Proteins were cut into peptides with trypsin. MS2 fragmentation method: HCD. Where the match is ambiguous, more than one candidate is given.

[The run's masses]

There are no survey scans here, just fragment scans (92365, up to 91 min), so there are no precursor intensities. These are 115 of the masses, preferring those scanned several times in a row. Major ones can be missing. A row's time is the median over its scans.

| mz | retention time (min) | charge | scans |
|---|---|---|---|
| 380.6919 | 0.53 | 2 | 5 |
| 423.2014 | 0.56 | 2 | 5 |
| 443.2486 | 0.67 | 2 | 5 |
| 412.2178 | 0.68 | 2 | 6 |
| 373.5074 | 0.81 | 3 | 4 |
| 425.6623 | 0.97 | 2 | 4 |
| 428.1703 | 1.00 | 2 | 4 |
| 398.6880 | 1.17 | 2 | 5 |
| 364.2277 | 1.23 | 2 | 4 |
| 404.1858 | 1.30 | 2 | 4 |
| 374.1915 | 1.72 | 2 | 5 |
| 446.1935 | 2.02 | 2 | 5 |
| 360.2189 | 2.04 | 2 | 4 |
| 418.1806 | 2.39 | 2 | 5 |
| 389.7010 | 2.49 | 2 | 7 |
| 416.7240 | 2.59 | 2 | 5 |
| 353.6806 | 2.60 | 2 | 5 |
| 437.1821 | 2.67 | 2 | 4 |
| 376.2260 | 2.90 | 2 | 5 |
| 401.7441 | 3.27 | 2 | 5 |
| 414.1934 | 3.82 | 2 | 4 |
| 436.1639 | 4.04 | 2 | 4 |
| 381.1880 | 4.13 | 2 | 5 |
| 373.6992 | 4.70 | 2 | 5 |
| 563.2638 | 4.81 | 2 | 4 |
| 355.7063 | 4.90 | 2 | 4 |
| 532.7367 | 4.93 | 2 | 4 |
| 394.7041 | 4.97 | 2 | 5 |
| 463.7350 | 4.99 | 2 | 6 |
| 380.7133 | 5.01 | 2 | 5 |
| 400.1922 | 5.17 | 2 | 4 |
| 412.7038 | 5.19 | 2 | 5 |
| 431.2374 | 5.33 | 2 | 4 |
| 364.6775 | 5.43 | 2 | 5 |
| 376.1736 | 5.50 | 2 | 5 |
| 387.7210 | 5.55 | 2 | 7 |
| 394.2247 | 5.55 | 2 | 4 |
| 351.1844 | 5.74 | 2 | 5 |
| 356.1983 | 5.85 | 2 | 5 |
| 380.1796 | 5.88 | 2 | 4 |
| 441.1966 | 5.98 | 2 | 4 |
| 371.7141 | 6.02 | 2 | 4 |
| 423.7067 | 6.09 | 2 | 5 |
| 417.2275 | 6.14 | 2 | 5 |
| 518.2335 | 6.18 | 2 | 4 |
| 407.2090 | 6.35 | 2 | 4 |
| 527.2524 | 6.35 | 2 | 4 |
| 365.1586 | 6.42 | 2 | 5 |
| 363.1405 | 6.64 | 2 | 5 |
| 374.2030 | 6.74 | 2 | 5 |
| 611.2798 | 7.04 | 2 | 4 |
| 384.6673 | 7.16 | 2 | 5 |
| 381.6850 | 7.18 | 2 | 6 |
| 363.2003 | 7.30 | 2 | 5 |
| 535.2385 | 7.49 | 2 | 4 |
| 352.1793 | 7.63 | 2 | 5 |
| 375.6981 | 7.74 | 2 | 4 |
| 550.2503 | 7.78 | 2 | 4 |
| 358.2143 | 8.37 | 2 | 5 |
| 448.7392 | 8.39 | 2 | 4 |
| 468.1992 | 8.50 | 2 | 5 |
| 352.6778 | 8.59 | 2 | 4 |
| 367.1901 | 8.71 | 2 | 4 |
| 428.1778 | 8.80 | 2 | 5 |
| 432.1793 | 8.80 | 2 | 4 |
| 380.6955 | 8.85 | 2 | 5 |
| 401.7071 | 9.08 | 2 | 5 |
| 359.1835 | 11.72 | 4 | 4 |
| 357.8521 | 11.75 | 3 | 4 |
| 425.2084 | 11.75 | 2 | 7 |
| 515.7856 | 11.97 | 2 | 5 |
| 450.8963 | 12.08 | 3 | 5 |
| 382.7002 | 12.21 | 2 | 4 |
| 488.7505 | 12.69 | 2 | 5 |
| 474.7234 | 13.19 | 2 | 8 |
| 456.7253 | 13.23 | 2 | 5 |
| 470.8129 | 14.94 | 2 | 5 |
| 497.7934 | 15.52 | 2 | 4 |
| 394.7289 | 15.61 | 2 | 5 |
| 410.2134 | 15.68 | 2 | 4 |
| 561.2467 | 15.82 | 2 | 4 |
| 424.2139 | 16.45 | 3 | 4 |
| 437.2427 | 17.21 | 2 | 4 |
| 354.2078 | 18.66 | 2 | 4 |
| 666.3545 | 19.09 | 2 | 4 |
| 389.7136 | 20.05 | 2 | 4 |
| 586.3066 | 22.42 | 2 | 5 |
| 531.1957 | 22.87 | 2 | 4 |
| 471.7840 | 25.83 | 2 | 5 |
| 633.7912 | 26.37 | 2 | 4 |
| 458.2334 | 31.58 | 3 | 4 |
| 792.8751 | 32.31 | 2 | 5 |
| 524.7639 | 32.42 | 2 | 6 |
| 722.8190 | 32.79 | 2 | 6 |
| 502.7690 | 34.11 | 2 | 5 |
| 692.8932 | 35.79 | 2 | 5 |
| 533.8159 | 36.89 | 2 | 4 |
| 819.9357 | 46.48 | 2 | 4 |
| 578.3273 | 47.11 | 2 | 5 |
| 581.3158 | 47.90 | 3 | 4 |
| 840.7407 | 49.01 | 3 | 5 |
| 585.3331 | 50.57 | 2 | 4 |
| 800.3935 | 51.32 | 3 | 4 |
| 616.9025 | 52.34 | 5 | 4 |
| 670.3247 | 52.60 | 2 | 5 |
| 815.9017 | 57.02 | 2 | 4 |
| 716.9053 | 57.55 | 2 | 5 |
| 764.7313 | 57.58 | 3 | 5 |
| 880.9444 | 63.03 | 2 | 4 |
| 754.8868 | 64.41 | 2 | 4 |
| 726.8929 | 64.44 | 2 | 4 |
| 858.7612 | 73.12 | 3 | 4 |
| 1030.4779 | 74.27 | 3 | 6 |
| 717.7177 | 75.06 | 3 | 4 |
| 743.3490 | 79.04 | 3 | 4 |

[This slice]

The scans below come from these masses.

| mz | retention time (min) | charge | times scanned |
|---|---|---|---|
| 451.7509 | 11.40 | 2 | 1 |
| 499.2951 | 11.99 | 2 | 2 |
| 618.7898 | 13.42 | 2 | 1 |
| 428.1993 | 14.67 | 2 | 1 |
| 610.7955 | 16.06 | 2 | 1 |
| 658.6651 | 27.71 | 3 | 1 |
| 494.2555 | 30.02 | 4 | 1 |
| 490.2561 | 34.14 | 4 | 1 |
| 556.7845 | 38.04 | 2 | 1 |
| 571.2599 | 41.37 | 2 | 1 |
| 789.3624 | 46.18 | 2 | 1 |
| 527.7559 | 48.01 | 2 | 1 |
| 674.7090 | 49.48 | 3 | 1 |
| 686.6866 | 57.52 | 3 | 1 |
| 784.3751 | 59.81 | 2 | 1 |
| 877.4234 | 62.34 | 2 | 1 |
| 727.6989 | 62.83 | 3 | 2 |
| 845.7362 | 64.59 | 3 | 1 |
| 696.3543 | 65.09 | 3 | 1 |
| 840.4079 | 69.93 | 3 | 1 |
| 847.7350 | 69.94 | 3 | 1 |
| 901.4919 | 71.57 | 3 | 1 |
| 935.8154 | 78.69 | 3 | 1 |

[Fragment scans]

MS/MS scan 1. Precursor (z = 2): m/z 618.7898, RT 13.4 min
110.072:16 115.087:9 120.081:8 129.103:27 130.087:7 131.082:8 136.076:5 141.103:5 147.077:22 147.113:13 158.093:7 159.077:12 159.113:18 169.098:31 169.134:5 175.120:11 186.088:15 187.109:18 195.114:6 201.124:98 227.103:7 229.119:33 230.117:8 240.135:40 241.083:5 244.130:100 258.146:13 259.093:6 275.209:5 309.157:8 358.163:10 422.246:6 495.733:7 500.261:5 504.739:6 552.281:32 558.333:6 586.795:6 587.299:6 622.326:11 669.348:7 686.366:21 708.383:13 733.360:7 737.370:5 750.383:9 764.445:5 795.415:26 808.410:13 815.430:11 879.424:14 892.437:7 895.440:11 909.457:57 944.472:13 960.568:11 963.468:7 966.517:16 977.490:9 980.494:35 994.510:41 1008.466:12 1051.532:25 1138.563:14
Candidates:
  DLEEQAEM(ox)KK	fairly confident
  DIEEQAEM(ox)KK	doubtful
Matched peaks under the best match:
y1-H2O+ 129.103
y1-NH3+ 130.087
y1+ 147.113
a2+ 201.124
b2+ 229.119
y2+ 275.209
b3+ 358.163
y3+ 422.246
y8-H2O++ 495.733
y8++ 504.739
y9-H2O++ 552.281
precursor-CH4SO++ 586.795
precursor-CH4SO++ iso1 587.299
y5+ 622.326
y6-NH3+ 733.360
y6+ 750.383
y7-CH4SO+ 815.430
y7+ 879.424
y8-CH4SO+ 944.472
y8+ 1008.466
Probably co-isolated: VSAANSRPPNPQ (2+, m/z 619.32): y1+ 147.077, b2+ 187.109, y2+ 244.130, b3+ 258.146, y6+ 708.383, y7+ 795.415, y8+ 909.457, y9+ 980.494, b10+ 994.510, y10+ 1051.532, y11+ 1138.563

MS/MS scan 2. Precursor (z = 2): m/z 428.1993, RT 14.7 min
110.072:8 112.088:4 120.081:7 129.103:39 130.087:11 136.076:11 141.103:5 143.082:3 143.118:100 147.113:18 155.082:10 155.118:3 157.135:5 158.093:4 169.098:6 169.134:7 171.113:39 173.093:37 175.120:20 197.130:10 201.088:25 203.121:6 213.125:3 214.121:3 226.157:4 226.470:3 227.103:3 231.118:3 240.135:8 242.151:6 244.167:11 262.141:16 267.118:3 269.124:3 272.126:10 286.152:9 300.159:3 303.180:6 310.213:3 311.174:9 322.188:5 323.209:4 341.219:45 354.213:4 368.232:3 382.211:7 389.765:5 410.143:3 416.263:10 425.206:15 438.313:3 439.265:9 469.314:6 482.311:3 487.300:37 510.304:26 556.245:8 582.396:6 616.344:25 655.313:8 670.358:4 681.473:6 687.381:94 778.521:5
Candidates:
  AEVMYDK	confident
Matched peaks:
y1-H2O+ 129.103
y1-NH3+ 130.087
immonium Y 136.076
y1+ 147.113
a2+ 173.093
b2+ 201.088
y2+ 262.141
b3+ 300.159
y3+ 425.206
y4+ 556.245
y5+ 655.313

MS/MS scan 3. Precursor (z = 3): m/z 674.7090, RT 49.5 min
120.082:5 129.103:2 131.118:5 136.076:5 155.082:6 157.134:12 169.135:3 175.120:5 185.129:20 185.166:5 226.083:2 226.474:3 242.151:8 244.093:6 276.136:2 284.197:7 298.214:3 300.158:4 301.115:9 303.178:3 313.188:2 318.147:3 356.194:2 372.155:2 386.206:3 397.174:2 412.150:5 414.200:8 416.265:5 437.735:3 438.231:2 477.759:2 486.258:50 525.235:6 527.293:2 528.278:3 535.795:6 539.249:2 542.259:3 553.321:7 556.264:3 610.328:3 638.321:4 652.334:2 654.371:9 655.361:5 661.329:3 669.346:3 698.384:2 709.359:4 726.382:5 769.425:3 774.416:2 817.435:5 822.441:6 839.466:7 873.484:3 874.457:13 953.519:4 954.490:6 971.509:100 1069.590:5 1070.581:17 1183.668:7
Candidates:
  LALQNEGLIVPGYTHLQR	confident
Matched peaks:
immonium Y 136.076
internal-PG 155.082
a2+ 157.134
y1+ 175.120
b2+ 185.129
internal-NE-H2O 226.083
internal-LQ 242.151
internal-NE 244.093
internal-GLI 284.197
b3+ 298.214
internal-EGL 300.158
internal-NEG 301.115
y2+ 303.178
internal-ALQ 313.188
internal-PGY 318.147
internal-LQN 356.194
internal-QNE 372.155
internal-NEGL 414.200
y3+ 416.265
y7++ 437.735
y8++ 486.258
y9++ 535.795
y4+ 553.321
b6-NH3+ 652.334
y5+ 654.371
a7+ 698.384
b7-NH3+ 709.359
b7+ 726.382
y6+ 817.435
b8-NH3+ 822.441
b8+ 839.466
y7+ 874.457
y8-NH3+ 954.490
y8+ 971.509
y9+ 1070.581
y10+ 1183.668

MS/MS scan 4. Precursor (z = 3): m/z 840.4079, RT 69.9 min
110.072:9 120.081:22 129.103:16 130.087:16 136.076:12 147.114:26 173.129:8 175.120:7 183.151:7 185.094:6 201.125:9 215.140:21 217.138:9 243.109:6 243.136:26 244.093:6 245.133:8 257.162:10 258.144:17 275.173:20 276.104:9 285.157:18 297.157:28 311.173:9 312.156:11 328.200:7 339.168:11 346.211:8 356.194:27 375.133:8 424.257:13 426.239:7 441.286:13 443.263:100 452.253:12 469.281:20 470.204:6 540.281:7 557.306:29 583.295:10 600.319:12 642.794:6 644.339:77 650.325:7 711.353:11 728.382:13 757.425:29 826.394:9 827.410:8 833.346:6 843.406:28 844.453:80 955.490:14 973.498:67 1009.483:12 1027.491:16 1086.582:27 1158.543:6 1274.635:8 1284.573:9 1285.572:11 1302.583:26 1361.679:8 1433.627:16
Candidates:
  LGNALMQDPSMSGMLESLSNPAQK	fairly confident
Matched peaks:
y1-H2O+ 129.103
y1-NH3+ 130.087
y1+ 147.114
internal-SL-CO 173.129
internal-PS 185.094
internal-SL 201.125
internal-LE-CO 215.140
internal-LM-CO 217.138
internal-GNA 243.109
internal-LE 243.136
internal-QD 244.093
internal-LM 245.133
a3+ 257.162
y2-NH3+ 258.144
y2+ 275.173
internal-MSG 276.104
b3+ 285.157
internal-PAQ 297.157
y3-H2O+ 328.200
b4-NH3+ 339.168
y3+ 346.211
b4+ 356.194
internal-MQD 375.133
y4-NH3+ 426.239
a5+ 441.286
y4+ 443.263
b5-NH3+ 452.253
b5+ 469.281
y5-NH3+ 540.281
y5+ 557.306
b6-NH3+ 583.295
b6+ 600.319
y6+ 644.339
b7-NH3+ 711.353
b7+ 728.382
y7+ 757.425
b8+ 843.406
y8+ 844.453
y9-H2O+ 955.490
y9+ 973.498
b10-H2O+ 1009.483
b10+ 1027.491
y10+ 1086.582
b11+ 1158.543
y12+ 1274.635
b13-H2O+ 1284.573
b13-H2O+ iso1 1285.572
b13+ 1302.583
y13+ 1361.679
b14+ 1433.627

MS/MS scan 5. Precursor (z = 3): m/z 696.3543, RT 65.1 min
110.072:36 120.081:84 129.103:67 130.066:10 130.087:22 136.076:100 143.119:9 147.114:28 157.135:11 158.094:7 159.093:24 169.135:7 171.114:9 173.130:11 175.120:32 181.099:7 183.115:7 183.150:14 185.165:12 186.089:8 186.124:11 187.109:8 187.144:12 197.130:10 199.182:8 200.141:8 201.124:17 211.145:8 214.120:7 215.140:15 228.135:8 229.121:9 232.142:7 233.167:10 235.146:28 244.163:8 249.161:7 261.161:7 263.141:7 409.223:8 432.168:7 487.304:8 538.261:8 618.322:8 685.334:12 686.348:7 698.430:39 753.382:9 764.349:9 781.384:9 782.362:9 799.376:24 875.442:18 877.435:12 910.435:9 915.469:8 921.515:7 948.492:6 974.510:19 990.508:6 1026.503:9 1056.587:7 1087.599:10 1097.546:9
Candidates:
  YKEDIDLLANLNFEAYR	confident
Matched peaks:
immonium F 120.081
immonium Y 136.076
y1-NH3+ 158.094
y1+ 175.120
y3+ 409.223
y4+ 538.261
y5+ 685.334
b6+ 764.349
y6+ 799.376
b15++ 875.442
b7+ 877.435
b8+ 990.508
y8+ 1026.503
y9+ 1097.546

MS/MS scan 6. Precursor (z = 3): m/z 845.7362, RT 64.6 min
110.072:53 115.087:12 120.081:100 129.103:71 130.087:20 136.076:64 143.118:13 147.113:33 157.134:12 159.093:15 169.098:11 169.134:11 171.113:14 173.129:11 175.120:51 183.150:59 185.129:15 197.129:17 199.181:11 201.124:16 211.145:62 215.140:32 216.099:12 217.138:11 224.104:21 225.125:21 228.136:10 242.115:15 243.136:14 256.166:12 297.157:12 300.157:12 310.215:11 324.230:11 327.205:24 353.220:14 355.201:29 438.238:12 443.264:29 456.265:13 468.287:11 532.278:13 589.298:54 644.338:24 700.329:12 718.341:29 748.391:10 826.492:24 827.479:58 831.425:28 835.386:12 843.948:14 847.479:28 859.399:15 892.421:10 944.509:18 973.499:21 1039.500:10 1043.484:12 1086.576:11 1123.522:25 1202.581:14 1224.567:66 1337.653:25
Compared with scan 4, the neutral mass is about 15.98 Da heavier. Recurring here: that scan's y1+, y4+, y6+, y9+ and y10+. Shifted by that mass: that scan's b8+ to 859.399, b10+ to 1043.484.
Candidates:
  LGNALM(ox)QDPSMSGMLESLSNPAQK	fairly confident
Matched peaks:
y1-H2O+ 129.103
y1-NH3+ 130.087
a2+ 143.118
y1+ 147.113
b2+ 171.113
y4+ 443.264
y6+ 644.338
b8+ 859.399
y9+ 973.499
b10+ 1043.484
y10+ 1086.576

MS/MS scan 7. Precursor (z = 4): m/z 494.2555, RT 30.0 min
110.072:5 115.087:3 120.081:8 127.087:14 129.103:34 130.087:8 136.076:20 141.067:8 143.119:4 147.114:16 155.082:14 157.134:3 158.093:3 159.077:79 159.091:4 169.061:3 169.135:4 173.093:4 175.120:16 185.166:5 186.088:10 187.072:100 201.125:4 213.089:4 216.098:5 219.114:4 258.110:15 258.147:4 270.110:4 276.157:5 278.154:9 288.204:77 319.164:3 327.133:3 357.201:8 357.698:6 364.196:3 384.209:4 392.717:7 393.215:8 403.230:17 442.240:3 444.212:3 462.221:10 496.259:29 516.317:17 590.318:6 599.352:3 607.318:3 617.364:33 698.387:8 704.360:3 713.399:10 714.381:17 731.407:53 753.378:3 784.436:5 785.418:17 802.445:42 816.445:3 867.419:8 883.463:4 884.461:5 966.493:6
Candidates:
  PGPGDKPM(ox)IVVNYKGEEK	leaning
  PGP(ox)GDKPMIVVNYKGEEK	doubtful
Matched peaks under the best match:
a2+ 127.087
y1-H2O+ 129.103
y1-NH3+ 130.087
immonium Y 136.076
y1+ 147.114
b2+ 155.082
y2-H2O+ 258.147
y2+ 276.157
y4-H2O+ 444.212
y4+ 462.221
y5+ 590.318
y16+++ 607.318
y6+ 753.378
b15++ 785.418
y7+ 867.419
y8+ 966.493

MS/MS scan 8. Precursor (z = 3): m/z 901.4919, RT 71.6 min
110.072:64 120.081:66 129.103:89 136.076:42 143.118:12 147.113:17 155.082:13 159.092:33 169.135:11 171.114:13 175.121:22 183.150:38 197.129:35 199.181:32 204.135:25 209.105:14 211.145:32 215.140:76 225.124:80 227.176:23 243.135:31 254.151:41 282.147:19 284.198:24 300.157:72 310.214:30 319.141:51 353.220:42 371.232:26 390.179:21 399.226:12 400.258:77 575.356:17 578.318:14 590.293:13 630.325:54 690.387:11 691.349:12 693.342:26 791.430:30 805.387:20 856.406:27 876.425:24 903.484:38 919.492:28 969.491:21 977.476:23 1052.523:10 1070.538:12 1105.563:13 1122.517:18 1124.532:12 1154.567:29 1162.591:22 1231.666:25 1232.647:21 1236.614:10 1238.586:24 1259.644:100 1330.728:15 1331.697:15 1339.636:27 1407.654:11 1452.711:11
Candidates:
  LLDQIKVEYEVLPGWQTDISSIR	fairly confident
Matched peaks:
immonium Y 136.076
immonium W 159.092
y1+ 175.121
a2+ 199.181
b2+ 227.176
internal-VLP 310.214
y5+ 575.356
y11++ 630.325
y6+ 690.387
y7+ 791.430
y8+ 919.492
y9+ 1105.563
y10+ 1162.591
b10+ 1231.666
y11+ 1259.644
b11+ 1330.728

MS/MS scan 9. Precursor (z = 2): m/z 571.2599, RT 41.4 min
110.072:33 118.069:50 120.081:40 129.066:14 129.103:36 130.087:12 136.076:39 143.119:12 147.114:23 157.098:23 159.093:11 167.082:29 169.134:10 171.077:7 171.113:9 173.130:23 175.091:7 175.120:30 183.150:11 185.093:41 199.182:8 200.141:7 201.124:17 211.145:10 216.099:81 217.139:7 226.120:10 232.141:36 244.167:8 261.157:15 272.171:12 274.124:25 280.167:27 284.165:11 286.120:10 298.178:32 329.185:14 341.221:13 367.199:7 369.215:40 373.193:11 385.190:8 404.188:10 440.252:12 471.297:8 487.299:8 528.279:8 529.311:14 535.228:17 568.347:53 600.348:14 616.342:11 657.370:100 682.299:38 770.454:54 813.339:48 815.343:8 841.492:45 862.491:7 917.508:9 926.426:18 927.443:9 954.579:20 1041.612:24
Candidates:
  TNIMFMGDGR	confident
Matched peaks:
immonium F 120.081
y1+ 175.120
b2+ 216.099
y2+ 232.141
b3+ 329.185
y4+ 404.188
y5+ 535.228
y6+ 682.299
y7+ 813.339
y8+ 926.426

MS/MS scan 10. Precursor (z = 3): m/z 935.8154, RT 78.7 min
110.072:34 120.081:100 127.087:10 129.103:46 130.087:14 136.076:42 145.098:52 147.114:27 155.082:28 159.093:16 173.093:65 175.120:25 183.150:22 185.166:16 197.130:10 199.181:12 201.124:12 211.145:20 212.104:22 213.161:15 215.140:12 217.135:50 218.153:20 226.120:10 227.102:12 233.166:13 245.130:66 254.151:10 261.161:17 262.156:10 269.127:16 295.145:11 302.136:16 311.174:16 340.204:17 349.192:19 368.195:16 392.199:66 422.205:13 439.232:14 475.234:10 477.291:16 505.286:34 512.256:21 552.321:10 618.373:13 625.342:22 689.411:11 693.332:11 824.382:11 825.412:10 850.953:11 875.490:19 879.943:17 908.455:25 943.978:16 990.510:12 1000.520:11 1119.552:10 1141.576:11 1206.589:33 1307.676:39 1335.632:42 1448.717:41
Candidates:
  TAEPFFLLAGPNVIESEDHILYMAK	fairly confident
Matched peaks:
immonium H 110.072
immonium F 120.081
y1-H2O+ 129.103
y1-NH3+ 130.087
immonium Y 136.076
a2+ 145.098
y1+ 147.114
b2-H2O+ 155.082
b2+ 173.093
internal-VI-CO 185.166
y2-NH3+ 201.124
internal-PN 212.104
internal-VI 213.161
internal-PF-CO 217.135
y2+ 218.153
internal-AGP 226.120
internal-EP 227.102
internal-FL-CO 233.166
internal-PF 245.130
internal-FL 261.161
internal-GPN 269.127
internal-FF 295.145
b3+ 302.136
internal-PNV 311.174
y3+ 349.192
internal-GPNV 368.195
internal-PFF 392.199
internal-PFFL 505.286
y4+ 512.256
internal-PFFLL 618.373
y5+ 625.342
internal-PFFLLA 689.411
b6+ 693.332
y7+ 875.490
y15++ 879.943
y16++ 908.455
y17++ 943.978
y8+ 990.510
y18++ 1000.520
y9+ 1119.552
y10+ 1206.589
y11+ 1335.632
y12+ 1448.717

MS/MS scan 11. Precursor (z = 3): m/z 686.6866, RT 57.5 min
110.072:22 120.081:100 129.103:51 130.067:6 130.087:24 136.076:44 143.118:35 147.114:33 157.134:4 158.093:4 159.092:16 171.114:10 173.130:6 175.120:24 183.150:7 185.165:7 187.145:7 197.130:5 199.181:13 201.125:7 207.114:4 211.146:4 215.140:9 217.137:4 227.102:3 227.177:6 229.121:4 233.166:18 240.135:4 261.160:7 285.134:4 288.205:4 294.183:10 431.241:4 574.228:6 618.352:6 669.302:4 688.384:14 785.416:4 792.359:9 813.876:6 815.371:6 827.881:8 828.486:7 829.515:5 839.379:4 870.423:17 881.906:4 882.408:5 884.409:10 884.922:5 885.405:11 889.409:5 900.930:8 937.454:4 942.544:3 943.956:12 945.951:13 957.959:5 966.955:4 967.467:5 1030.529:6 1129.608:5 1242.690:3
Candidates:
  HFSDSLQSLTNPIGTVVDK	fairly confident
Matched peaks:
immonium H 110.072
immonium F 120.081
y1-H2O+ 129.103
y1-NH3+ 130.087
y1+ 147.114
b2+ 285.134
b5+ 574.228
y6+ 618.352
b6-H2O+ 669.302
b7+ 815.371
y8+ 828.486

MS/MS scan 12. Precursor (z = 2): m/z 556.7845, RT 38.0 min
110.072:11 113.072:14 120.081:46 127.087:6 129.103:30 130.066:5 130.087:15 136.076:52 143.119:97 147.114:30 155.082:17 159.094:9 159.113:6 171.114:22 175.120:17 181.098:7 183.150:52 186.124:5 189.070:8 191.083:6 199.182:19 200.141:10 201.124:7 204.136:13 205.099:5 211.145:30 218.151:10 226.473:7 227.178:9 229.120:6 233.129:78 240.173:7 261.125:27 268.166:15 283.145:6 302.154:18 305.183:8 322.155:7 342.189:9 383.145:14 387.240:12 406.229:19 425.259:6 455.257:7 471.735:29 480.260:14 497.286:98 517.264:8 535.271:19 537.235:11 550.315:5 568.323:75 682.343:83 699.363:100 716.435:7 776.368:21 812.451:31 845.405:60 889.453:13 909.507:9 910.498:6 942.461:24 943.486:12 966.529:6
Candidates:
  GIPYFETSAK	confident
Matched peaks:
immonium F 120.081
y1-H2O+ 129.103
y1-NH3+ 130.087
immonium Y 136.076
a2+ 143.119
y1+ 147.114
b2+ 171.114
y2-H2O+ 200.141
y2-NH3+ 201.124
y2+ 218.151
a3+ 240.173
b3+ 268.166
y3+ 305.183
y4+ 406.229
y8++ 471.735
y5-H2O+ 517.264
y5+ 535.271
internal-PYFE 537.235
y6+ 682.343
y7+ 845.405
y8+ 942.461
Probably co-isolated: FGPLMAPPQR (2+, m/z 557.30): y1+ 175.120, b2+ 205.099, y4+ 497.286, y5+ 568.323, y6+ 699.363, y7+ 812.451

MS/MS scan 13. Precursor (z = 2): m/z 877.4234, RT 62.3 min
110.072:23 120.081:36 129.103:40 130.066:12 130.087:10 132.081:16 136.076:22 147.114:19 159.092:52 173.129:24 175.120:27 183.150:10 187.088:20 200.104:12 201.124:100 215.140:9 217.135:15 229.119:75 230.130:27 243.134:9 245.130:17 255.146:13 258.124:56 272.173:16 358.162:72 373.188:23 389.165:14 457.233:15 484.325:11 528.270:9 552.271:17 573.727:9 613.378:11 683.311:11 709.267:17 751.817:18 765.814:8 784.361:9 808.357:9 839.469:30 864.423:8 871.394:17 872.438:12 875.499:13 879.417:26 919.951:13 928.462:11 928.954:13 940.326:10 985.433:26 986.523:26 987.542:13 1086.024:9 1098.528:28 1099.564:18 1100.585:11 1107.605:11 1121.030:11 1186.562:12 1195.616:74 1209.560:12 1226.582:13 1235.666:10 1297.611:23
Candidates:
  DLEVAQLNSTMFEEK	confident
Matched peaks:
immonium F 120.081
y1-H2O+ 129.103
y1-NH3+ 130.087
y1+ 147.114
a2+ 201.124
b2+ 229.119
b3+ 358.162
b4+ 457.233
b5+ 528.270
y4+ 552.271
y5+ 683.311
y6+ 784.361
y7+ 871.394
y8+ 985.433
y9+ 1098.528
y10-NH3+ 1209.560
y10+ 1226.582
y11+ 1297.611

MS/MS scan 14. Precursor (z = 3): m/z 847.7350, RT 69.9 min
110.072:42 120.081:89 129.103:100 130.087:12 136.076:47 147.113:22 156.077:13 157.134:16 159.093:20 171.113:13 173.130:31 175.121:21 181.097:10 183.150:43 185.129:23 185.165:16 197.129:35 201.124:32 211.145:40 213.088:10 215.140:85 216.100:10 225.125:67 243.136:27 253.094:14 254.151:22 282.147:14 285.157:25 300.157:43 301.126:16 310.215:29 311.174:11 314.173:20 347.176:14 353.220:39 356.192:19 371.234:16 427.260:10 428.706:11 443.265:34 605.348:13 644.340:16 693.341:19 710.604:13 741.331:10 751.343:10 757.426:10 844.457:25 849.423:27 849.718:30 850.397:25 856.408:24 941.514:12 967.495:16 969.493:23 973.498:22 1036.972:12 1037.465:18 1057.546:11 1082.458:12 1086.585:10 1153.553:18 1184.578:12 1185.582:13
Candidates:
  LGNALMQDPSMSGMLESLSNPAQK with a sodium ion in place of a proton (+21.982 Da) (unlocalised)	tentative
Matched peaks:
y1-H2O+ 129.103
y1-NH3+ 130.087
y1+ 147.113
b2+ 171.113
b3+ 285.157
b4+ 356.192
y4+ 443.265
y6+ 644.340
y7+ 757.426
y8+ 844.457
y9+ 973.498
y19++ 1036.972
y19++ iso1 1037.465
y10+ 1086.585

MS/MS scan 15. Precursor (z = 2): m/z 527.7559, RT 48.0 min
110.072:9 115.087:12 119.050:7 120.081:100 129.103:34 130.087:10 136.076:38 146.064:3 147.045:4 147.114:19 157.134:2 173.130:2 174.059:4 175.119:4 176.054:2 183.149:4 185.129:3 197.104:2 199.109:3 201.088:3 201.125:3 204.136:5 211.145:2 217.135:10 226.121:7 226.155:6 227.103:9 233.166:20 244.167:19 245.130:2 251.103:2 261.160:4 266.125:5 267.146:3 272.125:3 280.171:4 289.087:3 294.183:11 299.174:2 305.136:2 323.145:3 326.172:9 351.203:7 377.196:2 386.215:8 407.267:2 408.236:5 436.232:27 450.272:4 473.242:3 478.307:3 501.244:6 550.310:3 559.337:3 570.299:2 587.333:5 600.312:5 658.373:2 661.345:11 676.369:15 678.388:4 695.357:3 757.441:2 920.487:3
Candidates:
  MDLGGGMFVK	tentative
Matched peaks:
immonium F 120.081
y1-H2O+ 129.103
y1-NH3+ 130.087
y1+ 147.114
y7+ 695.357

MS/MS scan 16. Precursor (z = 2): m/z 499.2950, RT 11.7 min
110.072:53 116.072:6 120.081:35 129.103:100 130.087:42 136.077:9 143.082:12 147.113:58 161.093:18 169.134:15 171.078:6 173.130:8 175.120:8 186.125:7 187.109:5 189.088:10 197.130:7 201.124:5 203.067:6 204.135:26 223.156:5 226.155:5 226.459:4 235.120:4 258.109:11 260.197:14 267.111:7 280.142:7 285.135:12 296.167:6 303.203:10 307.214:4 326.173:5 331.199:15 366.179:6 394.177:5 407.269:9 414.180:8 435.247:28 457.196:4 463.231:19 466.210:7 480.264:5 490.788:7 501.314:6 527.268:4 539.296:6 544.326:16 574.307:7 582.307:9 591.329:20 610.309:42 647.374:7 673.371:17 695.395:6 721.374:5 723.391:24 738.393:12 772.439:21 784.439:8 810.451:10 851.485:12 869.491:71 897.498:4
Candidates:
  KPVEHFLK	confident
Matched peaks:
immonium H 110.072
immonium F 120.081
y1-H2O+ 129.103
y1-NH3+ 130.087
y1+ 147.113
internal-PV-CO 169.134
internal-PV 197.130
b2+ 226.155
y2+ 260.197
internal-EH 267.111
internal-HF 285.135
b5++ 296.167
b3-H2O+ 307.214
internal-PVE 326.173
internal-VEH 366.179
y3+ 407.269
internal-EHF 414.180
y7++ 435.247
internal-PVEH 463.231
precursor-NH3++ 490.788
y4+ 544.326
b5-NH3+ 574.307
b5+ 591.329
y5+ 673.371
b6-NH3+ 721.374
b6+ 738.393
y6+ 772.439
b7+ 851.485
y7+ 869.491

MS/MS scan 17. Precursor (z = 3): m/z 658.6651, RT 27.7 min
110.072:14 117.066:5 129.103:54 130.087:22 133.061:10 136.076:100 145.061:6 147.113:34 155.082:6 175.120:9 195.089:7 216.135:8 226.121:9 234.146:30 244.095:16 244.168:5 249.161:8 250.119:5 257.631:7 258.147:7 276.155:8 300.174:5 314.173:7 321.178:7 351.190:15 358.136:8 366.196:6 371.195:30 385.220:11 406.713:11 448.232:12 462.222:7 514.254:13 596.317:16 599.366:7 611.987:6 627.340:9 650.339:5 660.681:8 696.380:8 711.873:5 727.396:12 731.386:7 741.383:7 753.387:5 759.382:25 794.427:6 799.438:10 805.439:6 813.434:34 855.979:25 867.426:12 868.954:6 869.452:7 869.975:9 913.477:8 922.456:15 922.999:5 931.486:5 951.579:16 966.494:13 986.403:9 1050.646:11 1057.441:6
Candidates:
  PGPGDKPM(ox)IVVNYKGEEK	leaning
Matched peaks:
y1-H2O+ 129.103
y1-NH3+ 130.087
immonium Y 136.076
y1+ 147.113
b2+ 155.082
y2-H2O+ 258.147
y2+ 276.155
y4+ 462.222
y12++ 711.873
y6+ 753.387
y7+ 867.426
y8+ 966.494

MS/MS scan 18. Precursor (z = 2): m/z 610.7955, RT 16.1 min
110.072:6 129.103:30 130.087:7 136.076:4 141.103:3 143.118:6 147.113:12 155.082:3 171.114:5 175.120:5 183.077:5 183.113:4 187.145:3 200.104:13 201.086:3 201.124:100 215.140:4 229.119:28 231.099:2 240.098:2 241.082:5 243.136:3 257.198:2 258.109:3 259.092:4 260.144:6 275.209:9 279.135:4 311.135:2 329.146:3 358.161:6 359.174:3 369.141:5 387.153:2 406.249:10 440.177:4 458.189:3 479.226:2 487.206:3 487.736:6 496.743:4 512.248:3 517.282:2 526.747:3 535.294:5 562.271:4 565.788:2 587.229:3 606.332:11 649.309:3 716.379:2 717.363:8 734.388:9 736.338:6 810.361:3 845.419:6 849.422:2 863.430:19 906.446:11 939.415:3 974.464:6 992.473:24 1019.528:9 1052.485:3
Against scan 1, this peptide measures about 15.99 Da lighter. The peaks in common include that scan's b2+, b3+, y1+ and y2+. Moved by the same mass: that scan's y3+ to 406.249, y5+ to 606.332, y6+ to 734.388, y7+ to 863.430, y8+ to 992.473.
Candidates:
  DLEEQAEMKK	fairly confident
  DIEEQAEMKK	doubtful
Matched peaks under the best match:
y1-H2O+ 129.103
y1-NH3+ 130.087
y1+ 147.113
internal-AE-H2O 183.077
internal-QA 200.104
internal-AE 201.086
a2+ 201.124
internal-LE-CO 215.140
b2+ 229.119
internal-EE-CO 231.099
internal-EQ-H2O 240.098
internal-EE-H2O 241.082
internal-LE 243.136
y2-H2O+ 257.198
internal-EQ 258.109
internal-EE 259.092
internal-MK 260.144
y2+ 275.209
internal-EQA-H2O 311.135
internal-EQA 329.146
b3+ 358.161
internal-EEQ-H2O 369.141
internal-EEQ 387.153
y3+ 406.249
internal-EEQA 458.189
b4+ 487.206
y8-H2O++ 487.736
y8++ 496.743
y4-H2O+ 517.282
y4+ 535.294
y5+ 606.332
y6-H2O+ 716.379
y6-NH3+ 717.363
y6+ 734.388
y7-H2O+ 845.419
y7+ 863.430
y8-H2O+ 974.464
y8+ 992.473

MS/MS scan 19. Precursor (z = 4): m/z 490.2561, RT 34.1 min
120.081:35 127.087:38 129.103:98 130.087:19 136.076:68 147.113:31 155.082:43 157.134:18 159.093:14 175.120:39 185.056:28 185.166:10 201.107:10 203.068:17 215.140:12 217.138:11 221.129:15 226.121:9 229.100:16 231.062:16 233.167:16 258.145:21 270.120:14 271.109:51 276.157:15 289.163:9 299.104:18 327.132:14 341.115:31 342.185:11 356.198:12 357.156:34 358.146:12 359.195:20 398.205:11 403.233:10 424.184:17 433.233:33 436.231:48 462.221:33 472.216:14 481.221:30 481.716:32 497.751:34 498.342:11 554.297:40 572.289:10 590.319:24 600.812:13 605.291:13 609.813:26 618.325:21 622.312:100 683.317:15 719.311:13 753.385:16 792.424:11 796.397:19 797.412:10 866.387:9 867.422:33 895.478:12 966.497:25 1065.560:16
Candidates:
  PGPGDKPMIVVNYKGEEK	confident
Matched peaks:
a2+ 127.087
y1-H2O+ 129.103
y1-NH3+ 130.087
immonium Y 136.076
y1+ 147.113
b2+ 155.082
y2-H2O+ 258.145
y2+ 276.157
internal-GPGD 327.132
internal-PMI 342.185
internal-PGDK 398.205
b5+ 424.184
y4+ 462.221
y5+ 590.319
y6+ 753.385
y7+ 867.422
y8+ 966.497
y9+ 1065.560

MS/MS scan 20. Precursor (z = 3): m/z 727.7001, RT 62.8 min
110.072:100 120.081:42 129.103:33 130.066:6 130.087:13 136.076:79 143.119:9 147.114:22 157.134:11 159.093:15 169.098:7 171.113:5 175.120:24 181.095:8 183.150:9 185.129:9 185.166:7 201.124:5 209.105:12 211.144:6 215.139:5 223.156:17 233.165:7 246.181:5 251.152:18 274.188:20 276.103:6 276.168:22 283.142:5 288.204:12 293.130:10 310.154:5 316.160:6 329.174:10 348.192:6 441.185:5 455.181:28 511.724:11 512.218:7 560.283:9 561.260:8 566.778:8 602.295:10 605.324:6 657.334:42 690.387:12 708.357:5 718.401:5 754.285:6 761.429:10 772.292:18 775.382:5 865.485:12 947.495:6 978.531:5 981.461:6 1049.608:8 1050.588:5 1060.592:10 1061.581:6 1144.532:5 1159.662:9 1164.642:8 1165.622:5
Candidates:
  HASDETMHLVLETLQETVK	fairly confident
Matched peaks:
immonium H 110.072
y1-H2O+ 129.103
y1-NH3+ 130.087
y1+ 147.114
b2+ 209.105
y2+ 246.181
b8++ 455.181
b9++ 511.724
b10++ 561.260
b7-H2O+ 754.285
b7+ 772.292
y8+ 947.495
y9+ 1060.592
y10+ 1159.662

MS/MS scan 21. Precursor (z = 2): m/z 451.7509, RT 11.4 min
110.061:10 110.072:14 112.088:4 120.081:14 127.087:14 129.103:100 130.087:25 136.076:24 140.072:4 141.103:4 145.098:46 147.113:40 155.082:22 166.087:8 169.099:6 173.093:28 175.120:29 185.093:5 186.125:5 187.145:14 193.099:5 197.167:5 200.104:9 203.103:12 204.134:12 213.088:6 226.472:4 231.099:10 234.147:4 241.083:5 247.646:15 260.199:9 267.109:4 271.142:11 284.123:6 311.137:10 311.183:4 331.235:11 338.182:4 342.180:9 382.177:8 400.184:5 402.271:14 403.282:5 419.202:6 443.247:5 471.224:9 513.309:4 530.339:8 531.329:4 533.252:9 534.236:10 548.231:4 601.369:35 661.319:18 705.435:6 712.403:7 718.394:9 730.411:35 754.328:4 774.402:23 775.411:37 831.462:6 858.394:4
Candidates:
  ATEAQAAIK	confident
Matched peaks:
y1-H2O+ 129.103
y1-NH3+ 130.087
a2+ 145.098
y1+ 147.113
b2-H2O+ 155.082
b2+ 173.093
y2+ 260.199
internal-AQA 271.142
b3-H2O+ 284.123
y3+ 331.235
internal-AQAA 342.180
internal-EAQA 400.184
y4+ 402.271
y5-NH3+ 513.309
y6+ 601.369
y7-H2O+ 712.403
y7+ 730.411
y8+ 831.462

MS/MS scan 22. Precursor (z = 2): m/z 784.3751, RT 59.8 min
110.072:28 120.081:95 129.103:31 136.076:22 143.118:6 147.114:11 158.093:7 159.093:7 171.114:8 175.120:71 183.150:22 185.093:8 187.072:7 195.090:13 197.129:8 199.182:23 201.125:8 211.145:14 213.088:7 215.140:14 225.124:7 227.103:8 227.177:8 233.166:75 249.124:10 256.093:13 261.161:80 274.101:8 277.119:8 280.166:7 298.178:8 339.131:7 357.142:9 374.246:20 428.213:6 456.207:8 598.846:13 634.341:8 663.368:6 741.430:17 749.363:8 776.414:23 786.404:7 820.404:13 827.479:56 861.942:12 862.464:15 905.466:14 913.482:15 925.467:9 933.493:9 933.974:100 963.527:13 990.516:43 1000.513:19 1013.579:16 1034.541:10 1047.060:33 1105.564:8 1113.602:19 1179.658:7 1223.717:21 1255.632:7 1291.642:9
Candidates:
  FEGEATLADLMQSR	confident
Matched peaks:
immonium F 120.081
y1-NH3+ 158.093
y1+ 175.120
a2+ 249.124
b2+ 277.119
y5+ 634.341
y6+ 749.363
y7+ 820.404
y8+ 933.493
y9+ 1034.541
y10+ 1105.564
y12+ 1291.642
Probably co-isolated: DPSGVLSPYTYTLR (2+, m/z 784.90): b2+ 213.088, b4+ 357.142, y7+ 913.482, y8+ 1000.513, y9+ 1113.602

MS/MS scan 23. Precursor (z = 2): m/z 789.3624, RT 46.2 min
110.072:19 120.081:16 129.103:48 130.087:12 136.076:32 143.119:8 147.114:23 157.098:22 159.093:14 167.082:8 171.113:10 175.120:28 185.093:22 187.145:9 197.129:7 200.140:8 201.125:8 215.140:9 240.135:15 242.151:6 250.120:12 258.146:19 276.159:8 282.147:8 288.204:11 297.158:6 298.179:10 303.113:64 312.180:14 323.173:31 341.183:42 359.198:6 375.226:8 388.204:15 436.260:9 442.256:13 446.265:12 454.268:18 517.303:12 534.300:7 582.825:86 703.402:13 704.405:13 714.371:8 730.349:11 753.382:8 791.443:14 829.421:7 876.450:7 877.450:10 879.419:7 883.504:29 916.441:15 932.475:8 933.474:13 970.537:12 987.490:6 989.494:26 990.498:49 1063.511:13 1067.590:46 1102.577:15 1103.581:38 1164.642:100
Candidates:
  ASNNQFYMNYLGR	fairly confident
Matched peaks:
immonium F 120.081
immonium Y 136.076
y1+ 175.120
y6+ 753.382
y7+ 916.441
y8+ 1063.511

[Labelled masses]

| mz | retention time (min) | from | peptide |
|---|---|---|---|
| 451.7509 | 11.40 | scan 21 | ATEAQAAIK |
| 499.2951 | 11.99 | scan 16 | KPVEHFLK |
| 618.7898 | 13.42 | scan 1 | DLEEQAEM(ox)KK |
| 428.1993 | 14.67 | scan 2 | AEVMYDK |
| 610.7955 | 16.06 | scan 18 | DLEEQAEMKK |
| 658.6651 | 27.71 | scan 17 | PGPGDKPM(ox)IVVNYKGEEK (uncertain) |
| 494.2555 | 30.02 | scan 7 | PGPGDKPM(ox)IVVNYKGEEK (site uncertain) |
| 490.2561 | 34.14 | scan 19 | PGPGDKPMIVVNYKGEEK |
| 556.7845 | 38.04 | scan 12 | GIPYFETSAK |
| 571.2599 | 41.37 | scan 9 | TNIMFMGDGR |
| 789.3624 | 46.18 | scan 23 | ASNNQFYMNYLGR |
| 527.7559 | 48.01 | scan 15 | MDLGGGMFVK (uncertain) |
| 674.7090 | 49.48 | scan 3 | LALQNEGLIVPGYTHLQR |
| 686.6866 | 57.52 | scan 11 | HFSDSLQSLTNPIGTVVDK |
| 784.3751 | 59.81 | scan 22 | FEGEATLADLMQSR |
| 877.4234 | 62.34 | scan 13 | DLEVAQLNSTMFEEK |
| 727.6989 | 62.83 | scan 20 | HASDETMHLVLETLQETVK |
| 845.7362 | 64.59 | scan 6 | LGNALM(ox)QDPSMSGMLESLSNPAQK |
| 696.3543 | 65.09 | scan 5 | YKEDIDLLANLNFEAYR |
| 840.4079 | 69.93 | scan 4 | LGNALMQDPSMSGMLESLSNPAQK |
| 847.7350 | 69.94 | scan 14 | LGNALMQDPSMSGMLESLSNPAQK plus a sodium ion in place of a proton (+21.982 Da), site not determined (only a guess) |
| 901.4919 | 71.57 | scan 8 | LLDQIKVEYEVLPGWQTDISSIR |
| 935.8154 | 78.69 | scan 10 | TAEPFFLLAGPNVIESEDHILYMAK |